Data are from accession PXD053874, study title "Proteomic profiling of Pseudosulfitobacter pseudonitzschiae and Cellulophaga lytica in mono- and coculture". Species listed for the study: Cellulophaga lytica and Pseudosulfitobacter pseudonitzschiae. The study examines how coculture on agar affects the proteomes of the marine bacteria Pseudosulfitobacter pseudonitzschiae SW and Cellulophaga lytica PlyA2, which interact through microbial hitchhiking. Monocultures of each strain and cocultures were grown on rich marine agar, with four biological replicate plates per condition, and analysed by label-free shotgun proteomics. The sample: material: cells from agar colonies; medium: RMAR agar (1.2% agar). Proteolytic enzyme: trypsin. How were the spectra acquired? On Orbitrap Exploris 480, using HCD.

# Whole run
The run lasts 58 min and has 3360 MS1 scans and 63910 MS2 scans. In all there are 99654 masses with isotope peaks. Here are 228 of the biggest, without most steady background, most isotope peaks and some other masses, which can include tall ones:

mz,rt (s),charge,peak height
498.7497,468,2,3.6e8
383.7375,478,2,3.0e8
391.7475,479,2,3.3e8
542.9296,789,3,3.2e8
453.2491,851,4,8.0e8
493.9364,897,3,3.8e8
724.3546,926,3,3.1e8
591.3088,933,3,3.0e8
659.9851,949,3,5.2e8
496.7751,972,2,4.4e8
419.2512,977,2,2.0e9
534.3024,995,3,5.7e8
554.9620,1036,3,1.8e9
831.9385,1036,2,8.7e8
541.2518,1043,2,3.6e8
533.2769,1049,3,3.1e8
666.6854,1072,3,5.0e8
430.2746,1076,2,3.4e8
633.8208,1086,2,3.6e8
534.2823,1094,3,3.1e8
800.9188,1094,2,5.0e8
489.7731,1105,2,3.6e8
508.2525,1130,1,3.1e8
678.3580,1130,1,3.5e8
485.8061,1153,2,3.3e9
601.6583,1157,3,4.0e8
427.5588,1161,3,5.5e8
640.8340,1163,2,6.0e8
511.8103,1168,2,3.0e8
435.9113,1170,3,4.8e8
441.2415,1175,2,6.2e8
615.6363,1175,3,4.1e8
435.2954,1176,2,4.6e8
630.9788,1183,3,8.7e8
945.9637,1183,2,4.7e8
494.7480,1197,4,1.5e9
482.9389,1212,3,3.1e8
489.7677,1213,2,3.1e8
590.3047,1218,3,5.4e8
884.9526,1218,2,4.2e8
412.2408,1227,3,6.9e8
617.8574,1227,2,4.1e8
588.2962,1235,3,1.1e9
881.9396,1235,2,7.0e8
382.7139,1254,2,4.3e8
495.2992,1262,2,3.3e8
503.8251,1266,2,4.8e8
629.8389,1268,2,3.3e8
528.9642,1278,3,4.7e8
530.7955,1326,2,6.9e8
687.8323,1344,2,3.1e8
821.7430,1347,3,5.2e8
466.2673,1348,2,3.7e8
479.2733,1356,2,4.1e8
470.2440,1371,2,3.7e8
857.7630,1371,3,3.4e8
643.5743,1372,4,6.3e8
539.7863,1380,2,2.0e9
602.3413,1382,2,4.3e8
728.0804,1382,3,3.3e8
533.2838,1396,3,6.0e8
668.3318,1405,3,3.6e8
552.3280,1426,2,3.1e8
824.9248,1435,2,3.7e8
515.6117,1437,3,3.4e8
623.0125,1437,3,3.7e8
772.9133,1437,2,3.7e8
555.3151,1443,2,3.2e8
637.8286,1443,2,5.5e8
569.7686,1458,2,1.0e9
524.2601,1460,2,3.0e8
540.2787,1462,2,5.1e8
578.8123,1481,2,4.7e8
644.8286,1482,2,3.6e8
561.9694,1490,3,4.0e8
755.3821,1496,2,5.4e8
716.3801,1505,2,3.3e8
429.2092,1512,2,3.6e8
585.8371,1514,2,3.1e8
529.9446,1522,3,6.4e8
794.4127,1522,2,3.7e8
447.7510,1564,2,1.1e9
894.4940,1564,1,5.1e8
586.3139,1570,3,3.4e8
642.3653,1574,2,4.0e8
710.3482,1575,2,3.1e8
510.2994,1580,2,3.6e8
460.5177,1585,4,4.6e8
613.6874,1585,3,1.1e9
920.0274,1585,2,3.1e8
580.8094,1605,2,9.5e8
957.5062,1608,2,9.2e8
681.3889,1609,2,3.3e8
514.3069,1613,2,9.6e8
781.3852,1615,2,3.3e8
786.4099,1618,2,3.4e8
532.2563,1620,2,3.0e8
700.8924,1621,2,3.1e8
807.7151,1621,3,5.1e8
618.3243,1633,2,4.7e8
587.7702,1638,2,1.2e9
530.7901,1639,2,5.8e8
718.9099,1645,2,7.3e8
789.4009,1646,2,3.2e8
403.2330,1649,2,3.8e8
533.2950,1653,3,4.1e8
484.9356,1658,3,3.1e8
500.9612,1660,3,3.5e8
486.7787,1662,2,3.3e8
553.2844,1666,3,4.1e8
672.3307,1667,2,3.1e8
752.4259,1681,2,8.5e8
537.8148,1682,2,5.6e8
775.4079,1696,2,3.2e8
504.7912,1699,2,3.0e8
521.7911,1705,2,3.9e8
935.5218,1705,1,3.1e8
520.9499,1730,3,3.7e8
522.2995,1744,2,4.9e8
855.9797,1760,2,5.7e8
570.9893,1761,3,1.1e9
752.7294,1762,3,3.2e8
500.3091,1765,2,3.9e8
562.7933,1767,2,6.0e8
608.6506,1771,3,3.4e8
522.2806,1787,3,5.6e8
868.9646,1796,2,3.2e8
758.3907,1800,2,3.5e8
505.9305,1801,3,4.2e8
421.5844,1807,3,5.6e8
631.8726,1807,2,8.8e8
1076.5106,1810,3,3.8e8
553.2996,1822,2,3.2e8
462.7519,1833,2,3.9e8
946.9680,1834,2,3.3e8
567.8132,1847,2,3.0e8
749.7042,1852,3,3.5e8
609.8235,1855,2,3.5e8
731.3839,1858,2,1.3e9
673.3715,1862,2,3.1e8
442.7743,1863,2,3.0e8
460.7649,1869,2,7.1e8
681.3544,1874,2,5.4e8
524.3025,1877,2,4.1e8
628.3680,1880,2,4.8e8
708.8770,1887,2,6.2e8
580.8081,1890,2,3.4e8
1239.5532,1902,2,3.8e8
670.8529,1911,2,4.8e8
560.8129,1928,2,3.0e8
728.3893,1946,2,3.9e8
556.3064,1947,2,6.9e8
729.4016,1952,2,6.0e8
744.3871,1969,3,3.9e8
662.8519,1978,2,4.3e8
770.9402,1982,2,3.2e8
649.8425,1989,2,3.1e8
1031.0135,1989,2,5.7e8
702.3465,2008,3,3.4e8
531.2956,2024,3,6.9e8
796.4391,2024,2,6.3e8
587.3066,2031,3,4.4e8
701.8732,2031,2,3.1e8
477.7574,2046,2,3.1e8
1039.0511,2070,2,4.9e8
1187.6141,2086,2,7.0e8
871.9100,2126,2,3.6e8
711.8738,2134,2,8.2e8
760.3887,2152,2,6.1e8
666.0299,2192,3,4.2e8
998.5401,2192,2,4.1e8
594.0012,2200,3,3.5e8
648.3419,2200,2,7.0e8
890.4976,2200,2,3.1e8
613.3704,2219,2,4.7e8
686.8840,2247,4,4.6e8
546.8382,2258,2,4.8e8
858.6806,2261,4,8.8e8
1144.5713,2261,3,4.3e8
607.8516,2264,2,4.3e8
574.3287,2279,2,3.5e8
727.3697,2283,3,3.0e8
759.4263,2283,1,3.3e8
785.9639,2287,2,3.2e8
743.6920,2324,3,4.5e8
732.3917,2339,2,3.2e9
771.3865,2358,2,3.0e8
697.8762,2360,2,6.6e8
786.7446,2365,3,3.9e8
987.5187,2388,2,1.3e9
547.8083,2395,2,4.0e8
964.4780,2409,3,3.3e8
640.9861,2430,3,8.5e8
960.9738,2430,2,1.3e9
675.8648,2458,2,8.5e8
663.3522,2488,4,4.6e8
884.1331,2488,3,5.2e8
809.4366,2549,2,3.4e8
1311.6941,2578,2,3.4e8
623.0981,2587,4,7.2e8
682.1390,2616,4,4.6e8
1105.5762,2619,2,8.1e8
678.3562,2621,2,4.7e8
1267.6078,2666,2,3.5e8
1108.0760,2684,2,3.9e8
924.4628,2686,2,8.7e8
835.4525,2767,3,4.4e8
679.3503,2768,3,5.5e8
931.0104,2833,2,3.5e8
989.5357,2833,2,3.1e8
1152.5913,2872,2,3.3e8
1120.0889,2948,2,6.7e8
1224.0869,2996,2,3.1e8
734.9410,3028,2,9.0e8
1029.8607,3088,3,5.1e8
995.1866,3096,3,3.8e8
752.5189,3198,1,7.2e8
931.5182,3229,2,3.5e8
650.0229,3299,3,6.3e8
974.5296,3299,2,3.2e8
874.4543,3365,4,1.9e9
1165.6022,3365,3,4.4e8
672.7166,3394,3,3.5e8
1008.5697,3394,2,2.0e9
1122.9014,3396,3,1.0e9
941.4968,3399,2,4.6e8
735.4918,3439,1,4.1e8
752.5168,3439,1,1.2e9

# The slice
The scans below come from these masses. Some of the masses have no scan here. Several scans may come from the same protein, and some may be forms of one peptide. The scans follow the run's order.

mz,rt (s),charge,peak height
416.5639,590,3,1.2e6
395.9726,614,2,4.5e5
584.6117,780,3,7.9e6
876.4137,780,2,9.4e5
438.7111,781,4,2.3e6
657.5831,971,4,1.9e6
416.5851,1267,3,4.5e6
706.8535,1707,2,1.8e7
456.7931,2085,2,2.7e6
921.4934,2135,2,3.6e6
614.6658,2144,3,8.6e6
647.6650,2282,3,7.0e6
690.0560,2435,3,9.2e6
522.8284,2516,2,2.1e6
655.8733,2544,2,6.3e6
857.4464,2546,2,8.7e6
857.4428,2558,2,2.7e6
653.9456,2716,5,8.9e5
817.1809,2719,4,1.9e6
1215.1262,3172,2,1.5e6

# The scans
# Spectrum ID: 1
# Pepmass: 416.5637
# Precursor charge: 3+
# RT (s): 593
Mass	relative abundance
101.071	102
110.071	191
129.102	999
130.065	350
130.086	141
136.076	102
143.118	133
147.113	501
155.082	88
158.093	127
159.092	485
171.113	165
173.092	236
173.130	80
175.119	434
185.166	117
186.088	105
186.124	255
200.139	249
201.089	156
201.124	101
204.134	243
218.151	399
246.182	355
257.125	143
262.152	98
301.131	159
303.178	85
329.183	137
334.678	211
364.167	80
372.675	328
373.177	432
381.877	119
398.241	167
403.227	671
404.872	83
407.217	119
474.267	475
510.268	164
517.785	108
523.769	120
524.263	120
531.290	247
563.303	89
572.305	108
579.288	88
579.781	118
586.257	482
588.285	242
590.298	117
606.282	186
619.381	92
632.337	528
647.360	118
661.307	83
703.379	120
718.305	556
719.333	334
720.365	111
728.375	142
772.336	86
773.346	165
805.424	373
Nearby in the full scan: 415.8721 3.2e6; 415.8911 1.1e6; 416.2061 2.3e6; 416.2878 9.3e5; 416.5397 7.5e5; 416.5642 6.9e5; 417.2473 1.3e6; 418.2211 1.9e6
Plausible peptides: unassigned

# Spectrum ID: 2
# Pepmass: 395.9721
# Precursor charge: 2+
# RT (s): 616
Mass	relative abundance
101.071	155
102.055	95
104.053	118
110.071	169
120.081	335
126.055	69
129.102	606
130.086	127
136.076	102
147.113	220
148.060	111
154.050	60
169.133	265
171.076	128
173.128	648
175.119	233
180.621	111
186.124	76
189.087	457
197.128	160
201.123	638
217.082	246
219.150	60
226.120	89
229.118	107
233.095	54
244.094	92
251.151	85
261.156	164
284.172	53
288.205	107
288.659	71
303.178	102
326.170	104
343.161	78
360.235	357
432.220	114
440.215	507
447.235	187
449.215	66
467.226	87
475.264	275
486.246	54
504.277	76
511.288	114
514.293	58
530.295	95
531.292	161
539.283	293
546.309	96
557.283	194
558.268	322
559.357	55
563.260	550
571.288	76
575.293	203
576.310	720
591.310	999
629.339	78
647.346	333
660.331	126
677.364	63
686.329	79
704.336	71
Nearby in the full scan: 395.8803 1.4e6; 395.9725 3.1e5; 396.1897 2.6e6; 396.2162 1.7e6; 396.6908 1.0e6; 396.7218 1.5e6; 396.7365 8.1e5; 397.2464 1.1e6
Plausible peptides: no peptide assigned

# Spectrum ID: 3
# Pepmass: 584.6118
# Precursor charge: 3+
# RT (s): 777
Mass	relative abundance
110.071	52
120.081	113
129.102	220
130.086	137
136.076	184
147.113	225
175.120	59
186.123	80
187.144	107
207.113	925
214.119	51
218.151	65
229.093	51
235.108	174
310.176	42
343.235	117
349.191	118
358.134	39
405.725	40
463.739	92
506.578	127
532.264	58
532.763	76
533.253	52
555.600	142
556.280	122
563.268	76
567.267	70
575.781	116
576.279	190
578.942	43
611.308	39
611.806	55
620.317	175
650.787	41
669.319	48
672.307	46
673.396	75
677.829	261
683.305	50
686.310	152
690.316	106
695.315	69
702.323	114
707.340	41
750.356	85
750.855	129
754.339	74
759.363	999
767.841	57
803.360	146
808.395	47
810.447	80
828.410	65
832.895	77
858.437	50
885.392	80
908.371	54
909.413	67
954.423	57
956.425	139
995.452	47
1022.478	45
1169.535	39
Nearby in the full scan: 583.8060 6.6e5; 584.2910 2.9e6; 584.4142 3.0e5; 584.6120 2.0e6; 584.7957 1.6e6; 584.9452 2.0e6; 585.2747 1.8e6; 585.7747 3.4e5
Plausible peptides: {"SFYDQHRKPEDMAK": "99%"}
Protein: Glycosyl transferase group 1 (Celly_2631, F0R9V3)
Ion assignments:
mz,ion
759.363,y12 2+
207.113,a2
677.829,y11 2+
147.113,y1
129.102,y1-H2O
136.076,immonium Y
620.317,y10 2+
235.108,b2
803.360,b13 2+
555.600,y13 3+
130.086,y1-NH3
750.855,y12-NH3 2+
506.578,y12 3+
349.191,y3
702.323,b11 2+
120.081,immonium F
690.316,y6
750.356,y12-H2O 2+
832.895,y13 2+
218.151,y2
767.841,b12 2+
611.806,y10-NH3 2+
110.071,immonium H
669.319,y11-NH3 2+
672.307,y6-H2O
578.942,precursor-NH3 3+
611.308,y10-H2O 2+

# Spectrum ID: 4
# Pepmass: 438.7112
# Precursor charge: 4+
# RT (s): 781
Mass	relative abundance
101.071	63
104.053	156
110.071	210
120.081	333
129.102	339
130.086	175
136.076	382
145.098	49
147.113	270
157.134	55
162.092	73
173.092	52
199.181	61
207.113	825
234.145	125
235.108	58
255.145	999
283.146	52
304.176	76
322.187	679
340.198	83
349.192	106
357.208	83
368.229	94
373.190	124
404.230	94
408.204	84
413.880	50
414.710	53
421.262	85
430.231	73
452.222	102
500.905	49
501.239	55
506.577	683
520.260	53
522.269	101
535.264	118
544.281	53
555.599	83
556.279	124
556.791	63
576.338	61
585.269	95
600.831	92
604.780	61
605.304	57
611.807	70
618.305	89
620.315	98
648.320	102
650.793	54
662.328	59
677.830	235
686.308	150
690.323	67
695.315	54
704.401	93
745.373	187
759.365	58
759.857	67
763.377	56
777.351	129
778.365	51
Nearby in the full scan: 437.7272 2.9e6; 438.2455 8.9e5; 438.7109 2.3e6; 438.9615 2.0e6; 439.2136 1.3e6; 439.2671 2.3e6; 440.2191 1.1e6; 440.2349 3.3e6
Same neutral mass as scan 3, at another charge and at about the same time. Shared peaks include scan 3's b2, y1, y3, y10 2+, y11 2+, y12 2+, y12 3+ and y13 3+.
Plausible peptides: {"SFYDQHRKPEDMAK": "99%"}
Protein: Glycosyl transferase group 1 (Celly_2631, F0R9V3)
Ion assignments:
mz,ion
207.113,a2
506.577,y12 3+
136.076,immonium Y
129.102,y1-H2O
120.081,immonium F
147.113,y1
677.830,y11 2+
110.071,immonium H
130.086,y1-NH3
104.053,immonium M
349.192,y3
452.222,y11 3+
620.315,y10 2+
555.599,y13 3+
611.807,y10-NH3 2+
101.071,immonium Q
235.108,b2
759.365,y12 2+
413.880,y10 3+

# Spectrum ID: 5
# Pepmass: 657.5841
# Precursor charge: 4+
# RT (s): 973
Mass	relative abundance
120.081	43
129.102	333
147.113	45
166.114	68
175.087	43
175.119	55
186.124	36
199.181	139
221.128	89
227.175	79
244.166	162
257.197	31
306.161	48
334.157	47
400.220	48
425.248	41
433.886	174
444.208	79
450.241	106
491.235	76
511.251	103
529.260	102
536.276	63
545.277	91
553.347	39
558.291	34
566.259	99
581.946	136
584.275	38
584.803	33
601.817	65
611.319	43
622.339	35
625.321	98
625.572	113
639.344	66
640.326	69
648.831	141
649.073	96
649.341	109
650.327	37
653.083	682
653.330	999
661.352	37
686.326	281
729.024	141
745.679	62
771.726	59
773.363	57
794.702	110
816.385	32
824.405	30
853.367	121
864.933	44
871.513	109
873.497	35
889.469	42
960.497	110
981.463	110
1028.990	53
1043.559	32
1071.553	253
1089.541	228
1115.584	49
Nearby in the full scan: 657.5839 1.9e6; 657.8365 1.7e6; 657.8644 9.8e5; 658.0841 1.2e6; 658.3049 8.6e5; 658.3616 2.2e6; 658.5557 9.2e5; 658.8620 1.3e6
Plausible peptides: no reliable match

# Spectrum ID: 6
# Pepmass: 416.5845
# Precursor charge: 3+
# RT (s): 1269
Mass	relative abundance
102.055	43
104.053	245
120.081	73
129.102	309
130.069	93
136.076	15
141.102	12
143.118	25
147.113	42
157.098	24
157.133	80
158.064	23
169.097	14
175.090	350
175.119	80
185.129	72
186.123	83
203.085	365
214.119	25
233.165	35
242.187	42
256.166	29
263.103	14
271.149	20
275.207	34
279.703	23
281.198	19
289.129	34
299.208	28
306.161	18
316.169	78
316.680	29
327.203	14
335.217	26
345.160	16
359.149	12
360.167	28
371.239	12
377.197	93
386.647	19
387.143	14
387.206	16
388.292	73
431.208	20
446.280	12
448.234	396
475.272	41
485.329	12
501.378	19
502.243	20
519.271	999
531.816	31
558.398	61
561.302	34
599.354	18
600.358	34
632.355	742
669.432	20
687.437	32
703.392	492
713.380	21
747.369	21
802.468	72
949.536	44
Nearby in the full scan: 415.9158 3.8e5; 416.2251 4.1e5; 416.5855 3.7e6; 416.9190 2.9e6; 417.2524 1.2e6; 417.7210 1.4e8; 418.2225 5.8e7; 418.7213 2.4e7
Plausible peptides: {"GKIFDEGILKK": "90%"}
Protein: Glycosyl transferase group 1 (Celly_2631, F0R9V3)
Ion assignments:
mz,ion
129.102,y1-H2O
186.123,b2
388.292,y3
120.081,immonium F
802.468,y7
558.398,y5
949.536,y8
102.055,immonium E
147.113,y1
475.272,y8 2+
275.207,y2
561.302,b5
687.437,y6
531.816,y9 2+
299.208,b3
335.217,y6-H2O 2+
279.703,y5 2+
747.369,b7
669.432,y6-H2O
281.198,b3-H2O
501.378,y4
169.097,b2-NH3
446.280,b4
141.102,b3-H2O 2+

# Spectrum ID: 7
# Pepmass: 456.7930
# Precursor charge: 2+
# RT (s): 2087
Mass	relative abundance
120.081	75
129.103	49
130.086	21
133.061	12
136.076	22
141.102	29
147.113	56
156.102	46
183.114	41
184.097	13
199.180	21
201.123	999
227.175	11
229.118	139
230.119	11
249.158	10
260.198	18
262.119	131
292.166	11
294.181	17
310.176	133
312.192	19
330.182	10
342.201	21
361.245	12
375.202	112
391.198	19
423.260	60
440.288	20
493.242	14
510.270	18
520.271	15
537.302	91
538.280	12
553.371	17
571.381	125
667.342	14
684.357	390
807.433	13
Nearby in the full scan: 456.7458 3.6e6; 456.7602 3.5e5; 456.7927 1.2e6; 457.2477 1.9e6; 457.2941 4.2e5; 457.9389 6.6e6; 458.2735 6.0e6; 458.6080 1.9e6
Plausible peptides: {"DLILPTLK": "99%"}
Protein: dTDP-4-dehydrorhamnose 3,5-epimerase (Celly_1352, F0RHD8)
Ion assignments:
mz,ion
201.123,a2
229.118,b2
571.381,y5
147.113,y1
129.103,y1-H2O
199.180,int(LI-CO)
342.201,b3
130.086,y1-NH3
440.288,y4-H2O
312.192,int(LPT)
260.198,y2
553.371,y5-H2O
294.181,int(LPT-H2O)
361.245,y3
227.175,int(LI)

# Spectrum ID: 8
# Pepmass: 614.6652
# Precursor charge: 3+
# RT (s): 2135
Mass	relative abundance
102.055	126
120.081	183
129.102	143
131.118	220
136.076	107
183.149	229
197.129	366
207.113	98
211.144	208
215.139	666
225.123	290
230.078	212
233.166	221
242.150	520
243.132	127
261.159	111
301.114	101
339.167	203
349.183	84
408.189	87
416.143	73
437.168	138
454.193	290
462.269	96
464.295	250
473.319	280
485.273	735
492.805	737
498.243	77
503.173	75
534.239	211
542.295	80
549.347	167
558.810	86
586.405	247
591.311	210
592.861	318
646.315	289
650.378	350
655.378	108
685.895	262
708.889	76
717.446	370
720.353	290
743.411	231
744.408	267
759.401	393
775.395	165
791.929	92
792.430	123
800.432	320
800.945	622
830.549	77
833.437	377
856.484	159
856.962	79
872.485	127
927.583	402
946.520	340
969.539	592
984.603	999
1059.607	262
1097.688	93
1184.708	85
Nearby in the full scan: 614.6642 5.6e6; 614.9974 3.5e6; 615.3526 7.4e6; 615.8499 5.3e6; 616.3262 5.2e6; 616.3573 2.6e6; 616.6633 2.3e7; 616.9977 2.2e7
Plausible peptides: {"ELNDADSIGPIMLGLRK": "99%"}
Protein: Malic protein NAD-binding protein (Celly_1875, F0RCK1)
Ion assignments:
mz,ion
984.603,y9
492.805,y9 2+
215.139,a2
927.583,y8
717.446,y6
650.378,y12 2+
800.432,y15 2+
592.861,y11 2+
454.193,b4-H2O
225.123,b2-H2O
473.319,y4
685.895,y13 2+
464.295,y8 2+
586.405,y5
743.411,y14 2+
183.149,int(PI-CO)
230.078,int(ND)
211.144,int(PI)
339.167,b3-H2O
549.347,y10 2+
129.102,y1-H2O
243.132,b2
102.055,a1
301.114,int(NDA)
1097.688,y10
1184.708,y11
416.143,int(NDAD)

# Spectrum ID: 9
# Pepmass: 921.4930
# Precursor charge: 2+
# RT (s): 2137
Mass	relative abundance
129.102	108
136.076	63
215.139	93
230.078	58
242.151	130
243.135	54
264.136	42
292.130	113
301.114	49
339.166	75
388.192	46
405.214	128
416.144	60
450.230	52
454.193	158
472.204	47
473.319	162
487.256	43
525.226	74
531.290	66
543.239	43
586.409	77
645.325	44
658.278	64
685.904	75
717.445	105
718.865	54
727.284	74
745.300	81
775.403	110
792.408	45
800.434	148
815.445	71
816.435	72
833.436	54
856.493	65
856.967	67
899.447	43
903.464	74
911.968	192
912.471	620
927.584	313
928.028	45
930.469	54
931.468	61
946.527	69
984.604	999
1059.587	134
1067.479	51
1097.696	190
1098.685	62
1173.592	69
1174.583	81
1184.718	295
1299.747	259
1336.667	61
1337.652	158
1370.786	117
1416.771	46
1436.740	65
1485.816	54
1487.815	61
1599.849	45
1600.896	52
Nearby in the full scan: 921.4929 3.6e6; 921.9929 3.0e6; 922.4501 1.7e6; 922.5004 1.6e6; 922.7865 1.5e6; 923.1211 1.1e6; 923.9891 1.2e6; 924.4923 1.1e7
Same neutral mass as scan 8, at another charge and at about the same time. The peaks in common include scan 8's y5, y6, y8, y9, y10, y11, y13 2+ and y15 2+.
Plausible peptides: {"ELNDADSIGPIMLGLRK": "99%"}
Protein: Malic protein NAD-binding protein (Celly_1875, F0RCK1)
Ion assignments:
mz,ion
984.604,y9
927.584,y8
1184.718,y11
1299.747,y12
1097.696,y10
473.319,y4
454.193,b4-H2O
800.434,y15 2+
1370.786,y13
129.102,y1-H2O
717.445,y6
215.139,a2
745.300,b7
586.409,y5
339.166,b3-H2O
685.904,y13 2+
525.226,b5-H2O
727.284,b7-H2O
856.967,y16 2+
658.278,b6
416.144,int(NDAD)
230.078,int(ND)
243.135,b2
1485.816,y14
301.114,int(NDA)
472.204,b4
1599.849,y15
543.239,b5

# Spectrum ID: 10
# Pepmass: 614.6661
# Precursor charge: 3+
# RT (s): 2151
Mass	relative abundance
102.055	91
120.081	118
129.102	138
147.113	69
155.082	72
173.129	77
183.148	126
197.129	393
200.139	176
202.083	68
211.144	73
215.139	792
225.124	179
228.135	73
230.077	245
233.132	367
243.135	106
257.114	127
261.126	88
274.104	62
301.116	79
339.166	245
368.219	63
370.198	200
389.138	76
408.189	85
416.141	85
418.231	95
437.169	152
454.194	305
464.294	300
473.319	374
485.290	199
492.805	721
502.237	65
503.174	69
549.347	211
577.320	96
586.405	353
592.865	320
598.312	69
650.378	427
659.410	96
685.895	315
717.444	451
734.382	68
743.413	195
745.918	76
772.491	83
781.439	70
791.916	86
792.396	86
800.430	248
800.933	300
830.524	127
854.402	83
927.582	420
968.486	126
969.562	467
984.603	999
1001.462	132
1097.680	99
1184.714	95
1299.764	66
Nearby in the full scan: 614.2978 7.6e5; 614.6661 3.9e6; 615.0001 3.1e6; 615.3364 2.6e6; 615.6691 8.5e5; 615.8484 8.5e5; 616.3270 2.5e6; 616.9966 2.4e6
The same precursor as scan 8 and at about the same time. Recurring here: that scan's y10, y10 2+, y11, y11 2+, y12 2+, y13 2+, y14 2+ and y15 2+.
Plausible peptides: {"ELNDADSIGPIMLGLRK": "99%"}
Protein: Malic protein NAD-binding protein (Celly_1875, F0RCK1)
Ion assignments:
mz,ion
984.603,y9
215.139,a2
492.805,y9 2+
717.444,y6
650.378,y12 2+
927.582,y8
473.319,y4
586.405,y5
592.865,y11 2+
685.895,y13 2+
454.194,b4-H2O
464.294,y8 2+
800.933,y15 2+ isotope
800.430,y15 2+
339.166,b3-H2O
230.077,int(ND)
549.347,y10 2+
743.413,y14 2+
225.124,b2-H2O
200.139,y3-NH3 2+
129.102,y1-H2O
830.524,y7
183.148,int(PI-CO)
243.135,b2
1097.680,y10
1184.714,y11
102.055,a1
791.916,y15-NH3 2+
416.141,int(NDAD)
301.116,int(NDA)
228.135,int(LN)
211.144,int(PI)
155.082,int(GP)
147.113,y1
202.083,int(ND-CO)
274.104,int(ADS)

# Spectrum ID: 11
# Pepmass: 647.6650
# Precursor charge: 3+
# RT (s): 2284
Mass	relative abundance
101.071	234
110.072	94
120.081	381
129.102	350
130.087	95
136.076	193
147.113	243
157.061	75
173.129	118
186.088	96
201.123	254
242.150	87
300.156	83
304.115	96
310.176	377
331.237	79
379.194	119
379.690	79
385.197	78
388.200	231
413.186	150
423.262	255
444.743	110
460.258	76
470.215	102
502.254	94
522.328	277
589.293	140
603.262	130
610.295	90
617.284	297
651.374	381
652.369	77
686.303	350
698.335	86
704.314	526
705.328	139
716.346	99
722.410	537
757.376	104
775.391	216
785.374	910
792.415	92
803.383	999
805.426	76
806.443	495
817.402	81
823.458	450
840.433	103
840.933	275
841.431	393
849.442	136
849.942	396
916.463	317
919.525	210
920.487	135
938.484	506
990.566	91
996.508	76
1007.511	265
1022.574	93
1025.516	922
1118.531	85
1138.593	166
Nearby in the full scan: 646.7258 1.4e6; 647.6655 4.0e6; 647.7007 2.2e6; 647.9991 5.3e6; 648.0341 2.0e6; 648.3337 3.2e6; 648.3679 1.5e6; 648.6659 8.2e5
Plausible peptides: {"GFAHGFSVLSDTAEVLYK": "99%"}
Protein: dTDP-4-dehydrorhamnose 3,5-epimerase (Celly_1352, F0RHD8)
Ion assignments:
mz,ion
803.383,b8
1025.516,y9
785.374,b8-H2O
722.410,y6
704.314,b7
938.484,y8
823.458,y7
120.081,immonium F
651.374,y5
310.176,y2
686.303,b7-H2O
129.102,y1-H2O
916.463,b9
617.284,b6
522.328,y4
1007.511,y9-H2O
423.262,y3
201.123,int(LS)
147.113,y1
775.391,a8
136.076,immonium Y
1138.593,y10
589.293,a6
173.129,int(LS-CO)
470.215,b5
304.115,int(SDT)
130.087,y1-NH3
110.072,immonium H
502.254,b10 2+
610.295,b12 2+
1118.531,b11
300.156,int(AEV)
Probable co-eluting peptide: IKEPNLAANAIDNFVLAK [z=3] - y3 331.237, y7 806.443, y8 919.525, y9 990.566

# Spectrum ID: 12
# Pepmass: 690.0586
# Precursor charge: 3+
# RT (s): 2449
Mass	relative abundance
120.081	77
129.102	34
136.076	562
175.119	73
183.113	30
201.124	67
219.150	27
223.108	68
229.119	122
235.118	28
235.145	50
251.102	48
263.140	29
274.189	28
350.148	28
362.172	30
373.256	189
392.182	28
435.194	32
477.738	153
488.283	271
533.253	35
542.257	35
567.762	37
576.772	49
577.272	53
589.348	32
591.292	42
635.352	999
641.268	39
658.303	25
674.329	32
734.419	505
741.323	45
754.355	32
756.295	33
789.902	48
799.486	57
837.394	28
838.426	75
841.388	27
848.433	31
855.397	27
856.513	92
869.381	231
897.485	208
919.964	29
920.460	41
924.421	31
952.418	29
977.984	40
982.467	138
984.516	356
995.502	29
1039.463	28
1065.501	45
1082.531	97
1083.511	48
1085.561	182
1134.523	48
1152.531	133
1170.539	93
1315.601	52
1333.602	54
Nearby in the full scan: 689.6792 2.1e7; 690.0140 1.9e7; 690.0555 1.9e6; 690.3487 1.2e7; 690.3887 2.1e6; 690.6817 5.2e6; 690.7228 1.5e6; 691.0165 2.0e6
Plausible peptides: {"LLKELNDADSIGPIMLGLR": "60%"}
Protein: Malic protein NAD-binding protein (Celly_1875, F0RCK1), if the peptide is right
Ion assignments:
mz,ion
1082.531,b10-NH3
856.513,y8
175.119,y1
799.486,y7
589.348,y5
848.433,y16-H2O 2+
995.502,b9-NH3
Probable co-eluting peptide: LDYPHDQITSYVFDVVR [z=3] - b2 229.119, y2 274.189, y3 373.256, b3 392.182, y4 488.283, y5 635.352, y6 734.419, b6 741.323, b7 869.381, y7 897.485, b8 982.467, y8 984.516, b9 1083.511, y9 1085.561, b10 1170.539, b11 1333.602

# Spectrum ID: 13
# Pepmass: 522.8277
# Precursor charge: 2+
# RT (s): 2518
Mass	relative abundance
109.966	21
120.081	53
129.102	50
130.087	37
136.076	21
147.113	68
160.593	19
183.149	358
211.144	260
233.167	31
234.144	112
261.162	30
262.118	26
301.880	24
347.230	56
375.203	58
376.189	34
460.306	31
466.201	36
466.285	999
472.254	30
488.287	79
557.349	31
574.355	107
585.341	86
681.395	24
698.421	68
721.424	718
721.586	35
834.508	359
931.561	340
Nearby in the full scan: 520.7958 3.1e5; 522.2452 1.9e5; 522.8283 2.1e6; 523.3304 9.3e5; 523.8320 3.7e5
Plausible peptides: {"IPIFNLLSK": "99%"}
Protein: Glycosyl transferase group 1 (Celly_2631, F0R9V3)
Ion assignments:
mz,ion
466.285,y8 2+
721.424,y6
834.508,y7
183.149,a2
931.561,y8
211.144,b2
234.144,y2
574.355,y5
585.341,b5
488.287,int(IFNL)
698.421,b6
147.113,y1
375.203,int(IFN)
347.230,y3
120.081,immonium F
129.102,y1-H2O
130.087,y1-NH3
472.254,int(PIFN)
262.118,int(FN)
681.395,b6-NH3

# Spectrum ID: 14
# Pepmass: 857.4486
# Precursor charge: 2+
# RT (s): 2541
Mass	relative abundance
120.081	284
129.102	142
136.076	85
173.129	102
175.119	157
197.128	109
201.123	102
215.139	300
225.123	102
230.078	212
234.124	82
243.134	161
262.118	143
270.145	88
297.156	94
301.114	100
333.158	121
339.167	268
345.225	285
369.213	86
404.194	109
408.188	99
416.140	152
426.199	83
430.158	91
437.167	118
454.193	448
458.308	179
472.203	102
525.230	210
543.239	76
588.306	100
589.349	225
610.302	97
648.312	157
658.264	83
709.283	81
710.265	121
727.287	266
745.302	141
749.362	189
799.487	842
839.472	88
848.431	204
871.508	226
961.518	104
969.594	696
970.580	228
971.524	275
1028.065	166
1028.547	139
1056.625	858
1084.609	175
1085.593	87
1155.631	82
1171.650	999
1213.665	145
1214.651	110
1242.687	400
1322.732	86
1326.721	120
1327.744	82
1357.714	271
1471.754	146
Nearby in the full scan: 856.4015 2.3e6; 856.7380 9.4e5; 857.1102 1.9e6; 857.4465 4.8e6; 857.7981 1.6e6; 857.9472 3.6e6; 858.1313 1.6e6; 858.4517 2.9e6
Against scan 9, the neutral mass is about 128.09 Da lighter. The peaks in common include scan 9's b2, b4, b5, b6 and b7. Shifted by that mass: that scan's y4 to 345.225 (y3 here), y6 to 589.349 (y5 here), y8 to 799.487 (y7 here), y10 to 969.594 (y9 here), y11 to 1056.625 (y10 here).
Plausible peptides: {"ELNDADSIGPIMLGLR": "99%"}
Protein: Malic protein NAD-binding protein (Celly_1875, F0RCK1)
Ion assignments:
mz,ion
1171.650,y11
1056.625,y10
799.487,y7
969.594,y9
454.193,b4-H2O
1242.687,y12
215.139,a2
345.225,y3
1357.714,y13
339.167,b3-H2O
727.287,b7-H2O
589.349,y5
230.078,int(ND)
525.230,b5-H2O
848.431,precursor-H2O 2+
458.308,y4
243.134,b2
175.119,y1
416.140,int(NDAD)
1471.754,y14
745.302,b7
225.123,b2-H2O
472.203,b4
201.123,int(SI)
173.129,int(SI-CO)
301.114,int(NDA)
839.472,y8-NH3
658.264,b6
543.239,b5

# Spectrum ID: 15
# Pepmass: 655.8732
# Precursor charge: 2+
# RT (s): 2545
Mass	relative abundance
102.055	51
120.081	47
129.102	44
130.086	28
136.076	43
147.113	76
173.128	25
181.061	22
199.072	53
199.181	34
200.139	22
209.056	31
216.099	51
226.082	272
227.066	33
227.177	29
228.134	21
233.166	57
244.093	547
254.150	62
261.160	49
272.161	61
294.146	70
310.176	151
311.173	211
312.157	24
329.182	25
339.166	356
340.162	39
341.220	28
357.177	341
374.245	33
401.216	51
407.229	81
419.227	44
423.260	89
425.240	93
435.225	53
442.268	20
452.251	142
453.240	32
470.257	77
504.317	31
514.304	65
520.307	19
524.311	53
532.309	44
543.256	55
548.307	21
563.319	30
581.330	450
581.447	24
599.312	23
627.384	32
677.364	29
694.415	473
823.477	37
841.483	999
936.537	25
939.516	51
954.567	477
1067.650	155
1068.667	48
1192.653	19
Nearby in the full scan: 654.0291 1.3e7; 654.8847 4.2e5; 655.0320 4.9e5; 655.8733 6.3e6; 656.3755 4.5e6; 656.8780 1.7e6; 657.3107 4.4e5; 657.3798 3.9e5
Plausible peptides: {"ENLLFIGTLYK": "99%"}
Protein: Glycosyl transferase group 1 (Celly_2631, F0R9V3)
Ion assignments:
mz,ion
841.483,y7
244.093,b2
954.567,y8
694.415,y6
581.330,y5
339.166,b3-H2O
357.177,b3
226.082,b2-H2O
1067.650,y9
310.176,y2
452.251,b4-H2O
423.260,y3
470.257,b4
147.113,y1
254.150,int(IGT-H2O)
272.161,int(IGT)
233.166,int(LF-CO)
524.311,y4
435.225,int(GTLY)
216.099,a2
102.055,a1
261.160,int(LF)
120.081,immonium F
419.227,int(FIGT)
129.102,y1-H2O
136.076,immonium Y
823.477,y7-H2O
199.181,int(LL-CO)
227.066,b2-NH3
374.245,int(LLF)
563.319,y5-H2O
227.177,int(LL)
341.220,int(NLL)
130.086,y1-NH3
329.182,a3
200.139,int(NL-CO)
228.134,int(NL)
442.268,a4

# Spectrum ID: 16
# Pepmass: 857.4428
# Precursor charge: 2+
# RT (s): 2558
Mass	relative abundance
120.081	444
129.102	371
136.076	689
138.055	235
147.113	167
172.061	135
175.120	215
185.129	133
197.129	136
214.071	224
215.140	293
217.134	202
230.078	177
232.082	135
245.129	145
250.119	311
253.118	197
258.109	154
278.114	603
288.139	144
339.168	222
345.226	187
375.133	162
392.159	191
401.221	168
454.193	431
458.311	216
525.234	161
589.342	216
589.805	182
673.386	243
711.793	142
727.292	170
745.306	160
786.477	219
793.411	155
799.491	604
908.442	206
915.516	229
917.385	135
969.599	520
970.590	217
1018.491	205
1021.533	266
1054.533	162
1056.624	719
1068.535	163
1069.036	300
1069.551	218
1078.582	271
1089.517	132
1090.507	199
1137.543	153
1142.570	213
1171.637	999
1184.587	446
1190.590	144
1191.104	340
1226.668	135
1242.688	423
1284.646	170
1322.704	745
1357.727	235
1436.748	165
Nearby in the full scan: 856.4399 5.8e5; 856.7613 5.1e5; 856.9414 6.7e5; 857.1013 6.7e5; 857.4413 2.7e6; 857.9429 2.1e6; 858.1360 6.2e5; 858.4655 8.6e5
Same precursor as scan 14 and at about the same time. Shared peaks include that scan's y4, y5, y7, y9, y10, y11, y12 and y13.
Plausible peptides: {"ELNDADSIGPIMLGLR": "90%"}
Protein: Malic protein NAD-binding protein (Celly_1875, F0RCK1)
Ion assignments:
mz,ion
1171.637,y11
1056.624,y10
799.491,y7
969.599,y9
454.193,b4-H2O
1242.688,y12
215.140,a2
1357.727,y13
339.168,b3-H2O
458.311,y4
589.342,y5
175.120,y1
345.226,y3
727.292,b7-H2O
525.234,b5-H2O
745.306,b7

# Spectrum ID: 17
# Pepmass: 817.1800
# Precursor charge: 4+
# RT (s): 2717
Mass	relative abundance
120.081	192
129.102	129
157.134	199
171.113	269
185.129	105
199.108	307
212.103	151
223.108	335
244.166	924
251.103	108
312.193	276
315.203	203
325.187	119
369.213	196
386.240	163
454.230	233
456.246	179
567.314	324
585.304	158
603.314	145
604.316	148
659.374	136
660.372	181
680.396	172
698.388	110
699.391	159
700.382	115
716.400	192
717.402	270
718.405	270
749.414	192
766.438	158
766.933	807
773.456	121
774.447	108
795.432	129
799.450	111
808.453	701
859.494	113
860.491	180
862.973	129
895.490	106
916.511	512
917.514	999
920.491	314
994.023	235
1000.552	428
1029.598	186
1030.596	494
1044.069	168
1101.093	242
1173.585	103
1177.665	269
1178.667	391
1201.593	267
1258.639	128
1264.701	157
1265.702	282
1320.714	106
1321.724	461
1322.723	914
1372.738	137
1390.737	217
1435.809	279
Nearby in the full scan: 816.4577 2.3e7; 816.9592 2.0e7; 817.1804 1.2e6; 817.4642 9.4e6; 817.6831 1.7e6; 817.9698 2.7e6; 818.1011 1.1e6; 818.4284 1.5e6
Plausible peptides: {"ALPNLEIIGGGDEFDNITNWIKKENLSHK": "60%"}
Protein: Glycosyl transferase group 1 (Celly_2631, F0R9V3), if the peptide is right
Ion assignments:
mz,ion
920.491,y15 2+
1265.702,y10-NH3
1201.593,y21 2+
994.023,y16 2+
157.134,a2
749.414,y12 2+
120.081,immonium F
129.102,y1-H2O
862.973,y14 2+
185.129,b2
Probable co-eluting peptide: TPIGSFLGSLSSVAAPK [z=2] - b2 199.108, y2 244.166, b3 312.193, y3 315.203, b4 369.213, y4 386.240, b5 456.246, b6 603.314, y7 659.374, b7 716.400, y9 859.494, y10 916.511, y11 1029.598, y14 1320.714

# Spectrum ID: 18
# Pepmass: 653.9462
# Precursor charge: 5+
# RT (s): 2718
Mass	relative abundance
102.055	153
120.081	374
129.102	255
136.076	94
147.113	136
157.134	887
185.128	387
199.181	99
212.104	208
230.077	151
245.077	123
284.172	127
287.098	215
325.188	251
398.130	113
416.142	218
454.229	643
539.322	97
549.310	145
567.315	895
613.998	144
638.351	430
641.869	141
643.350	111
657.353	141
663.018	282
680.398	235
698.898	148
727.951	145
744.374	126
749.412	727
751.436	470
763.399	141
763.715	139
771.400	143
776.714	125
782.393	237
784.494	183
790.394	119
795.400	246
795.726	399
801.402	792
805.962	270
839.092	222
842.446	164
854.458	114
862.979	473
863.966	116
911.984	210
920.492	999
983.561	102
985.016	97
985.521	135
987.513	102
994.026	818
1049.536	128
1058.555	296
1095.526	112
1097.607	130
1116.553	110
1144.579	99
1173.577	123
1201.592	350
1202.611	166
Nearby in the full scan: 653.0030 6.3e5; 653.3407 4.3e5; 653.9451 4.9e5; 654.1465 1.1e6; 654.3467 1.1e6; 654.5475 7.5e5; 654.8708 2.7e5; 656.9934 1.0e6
Plausible peptides: {"ALPNLEIIGGGDEFDNITNWIKKENLSHK": "99%"}
Protein: Glycosyl transferase group 1 (Celly_2631, F0R9V3)
Ion assignments:
mz,ion
920.492,y15 2+
567.315,int(PNLEI)
157.134,a2
994.026,y16 2+
801.402,y21 3+
749.412,y12 2+
454.229,int(PNLE)
862.979,y14 2+
751.436,b7
638.351,b6
185.128,b2
120.081,immonium F
1201.592,y21 2+
1058.555,y17 2+
663.018,y16 3+
805.962,y13 2+
129.102,y1-H2O
325.188,int(LPN)
782.393,y20 3+
680.398,int(PNLEII)
839.092,y22 3+
287.098,int(GGGD)
911.984,y15-NH3 2+
212.104,int(PN)
102.055,immonium E
230.077,int(DN)
698.898,y11 2+
613.998,y15 3+
641.869,y10 2+
147.113,y1
985.521,y16-NH3 2+
1049.536,y17-H2O 2+
284.172,y2
744.374,y18 3+
245.077,int(DE)
854.458,y14-NH3 2+
983.561,y8
1144.579,y19 2+
985.016,y16-H2O 2+

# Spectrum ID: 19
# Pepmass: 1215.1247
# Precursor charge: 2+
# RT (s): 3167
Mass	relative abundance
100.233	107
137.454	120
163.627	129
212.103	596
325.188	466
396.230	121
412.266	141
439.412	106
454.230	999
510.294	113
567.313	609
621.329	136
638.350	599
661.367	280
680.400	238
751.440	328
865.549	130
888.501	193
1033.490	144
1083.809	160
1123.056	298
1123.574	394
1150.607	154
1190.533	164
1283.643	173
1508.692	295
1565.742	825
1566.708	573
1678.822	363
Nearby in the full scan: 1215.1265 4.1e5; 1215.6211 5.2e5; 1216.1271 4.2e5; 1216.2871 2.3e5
Plausible peptides: {"ALPNLEIIGGGDEFDNITNWIK": "90%"}
Protein: Glycosyl transferase group 1 (Celly_2631, F0R9V3)
Ion assignments:
mz,ion
454.230,int(PNLE)
1565.742,y14
567.313,int(PNLEI)
638.350,b6
212.103,int(PN)
325.188,int(LPN)
1678.822,y15
751.440,b7
1123.056,y20 2+
1508.692,y13
661.367,y5
680.400,int(PNLEII)
888.501,y7
1150.607,b12
621.329,b6-NH3
396.230,b4

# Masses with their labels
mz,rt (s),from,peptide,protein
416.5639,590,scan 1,unlabelled,-
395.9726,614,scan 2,unlabelled,-
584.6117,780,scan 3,SFYDQHRKPEDMAK,Glycosyl transferase group 1 (F0R9V3)
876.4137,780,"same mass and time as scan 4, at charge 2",SFYDQHRKPEDMAK,Glycosyl transferase group 1 (F0R9V3)
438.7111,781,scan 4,SFYDQHRKPEDMAK,Glycosyl transferase group 1 (F0R9V3)
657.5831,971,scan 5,unlabelled,-
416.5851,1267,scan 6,GKIFDEGILKK,Glycosyl transferase group 1 (F0R9V3)
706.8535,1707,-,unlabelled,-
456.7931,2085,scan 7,DLILPTLK,"dTDP-4-dehydrorhamnose 3,5-epimerase (F0RHD8)"
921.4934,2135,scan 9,ELNDADSIGPIMLGLRK,Malic protein NAD-binding protein (F0RCK1)
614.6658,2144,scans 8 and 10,ELNDADSIGPIMLGLRK,Malic protein NAD-binding protein (F0RCK1)
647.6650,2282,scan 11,GFAHGFSVLSDTAEVLYK,"dTDP-4-dehydrorhamnose 3,5-epimerase (F0RHD8)"
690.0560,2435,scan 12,LLKELNDADSIGPIMLGLR (uncertain),"Malic protein NAD-binding protein (F0RCK1), if the peptide is right"
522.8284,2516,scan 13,IPIFNLLSK,Glycosyl transferase group 1 (F0R9V3)
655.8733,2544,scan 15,ENLLFIGTLYK,Glycosyl transferase group 1 (F0R9V3)
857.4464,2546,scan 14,ELNDADSIGPIMLGLR,Malic protein NAD-binding protein (F0RCK1)
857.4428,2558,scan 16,ELNDADSIGPIMLGLR,Malic protein NAD-binding protein (F0RCK1)
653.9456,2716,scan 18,ALPNLEIIGGGDEFDNITNWIKKENLSHK,Glycosyl transferase group 1 (F0R9V3)
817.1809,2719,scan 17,ALPNLEIIGGGDEFDNITNWIKKENLSHK (uncertain),"Glycosyl transferase group 1 (F0R9V3), if the peptide is right"
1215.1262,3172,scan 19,ALPNLEIIGGGDEFDNITNWIK,Glycosyl transferase group 1 (F0R9V3)

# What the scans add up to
- Scans 3, 4, 6, 13, 15, 18 and 19: 6 peptides of Glycosyl transferase group 1 (Celly_2631, F0R9V3). These scans cover residues 16-24, 174-184, 204-232, 237-247 and 328-341 of its 354 residues. Scan 17 may belong here too.
- Scans 7 and 11: 2 peptides of dTDP-4-dehydrorhamnose 3,5-epimerase (Celly_1352, F0RHD8). These scans cover residues 118-135 and 172-179 of its 183 residues.
- Scans 8, 9, 10, 14 and 16: 2 peptides of Malic protein NAD-binding protein (Celly_1875, F0RCK1). These scans cover residues 710-726 of its 764 residues. Scan 12 may belong here too.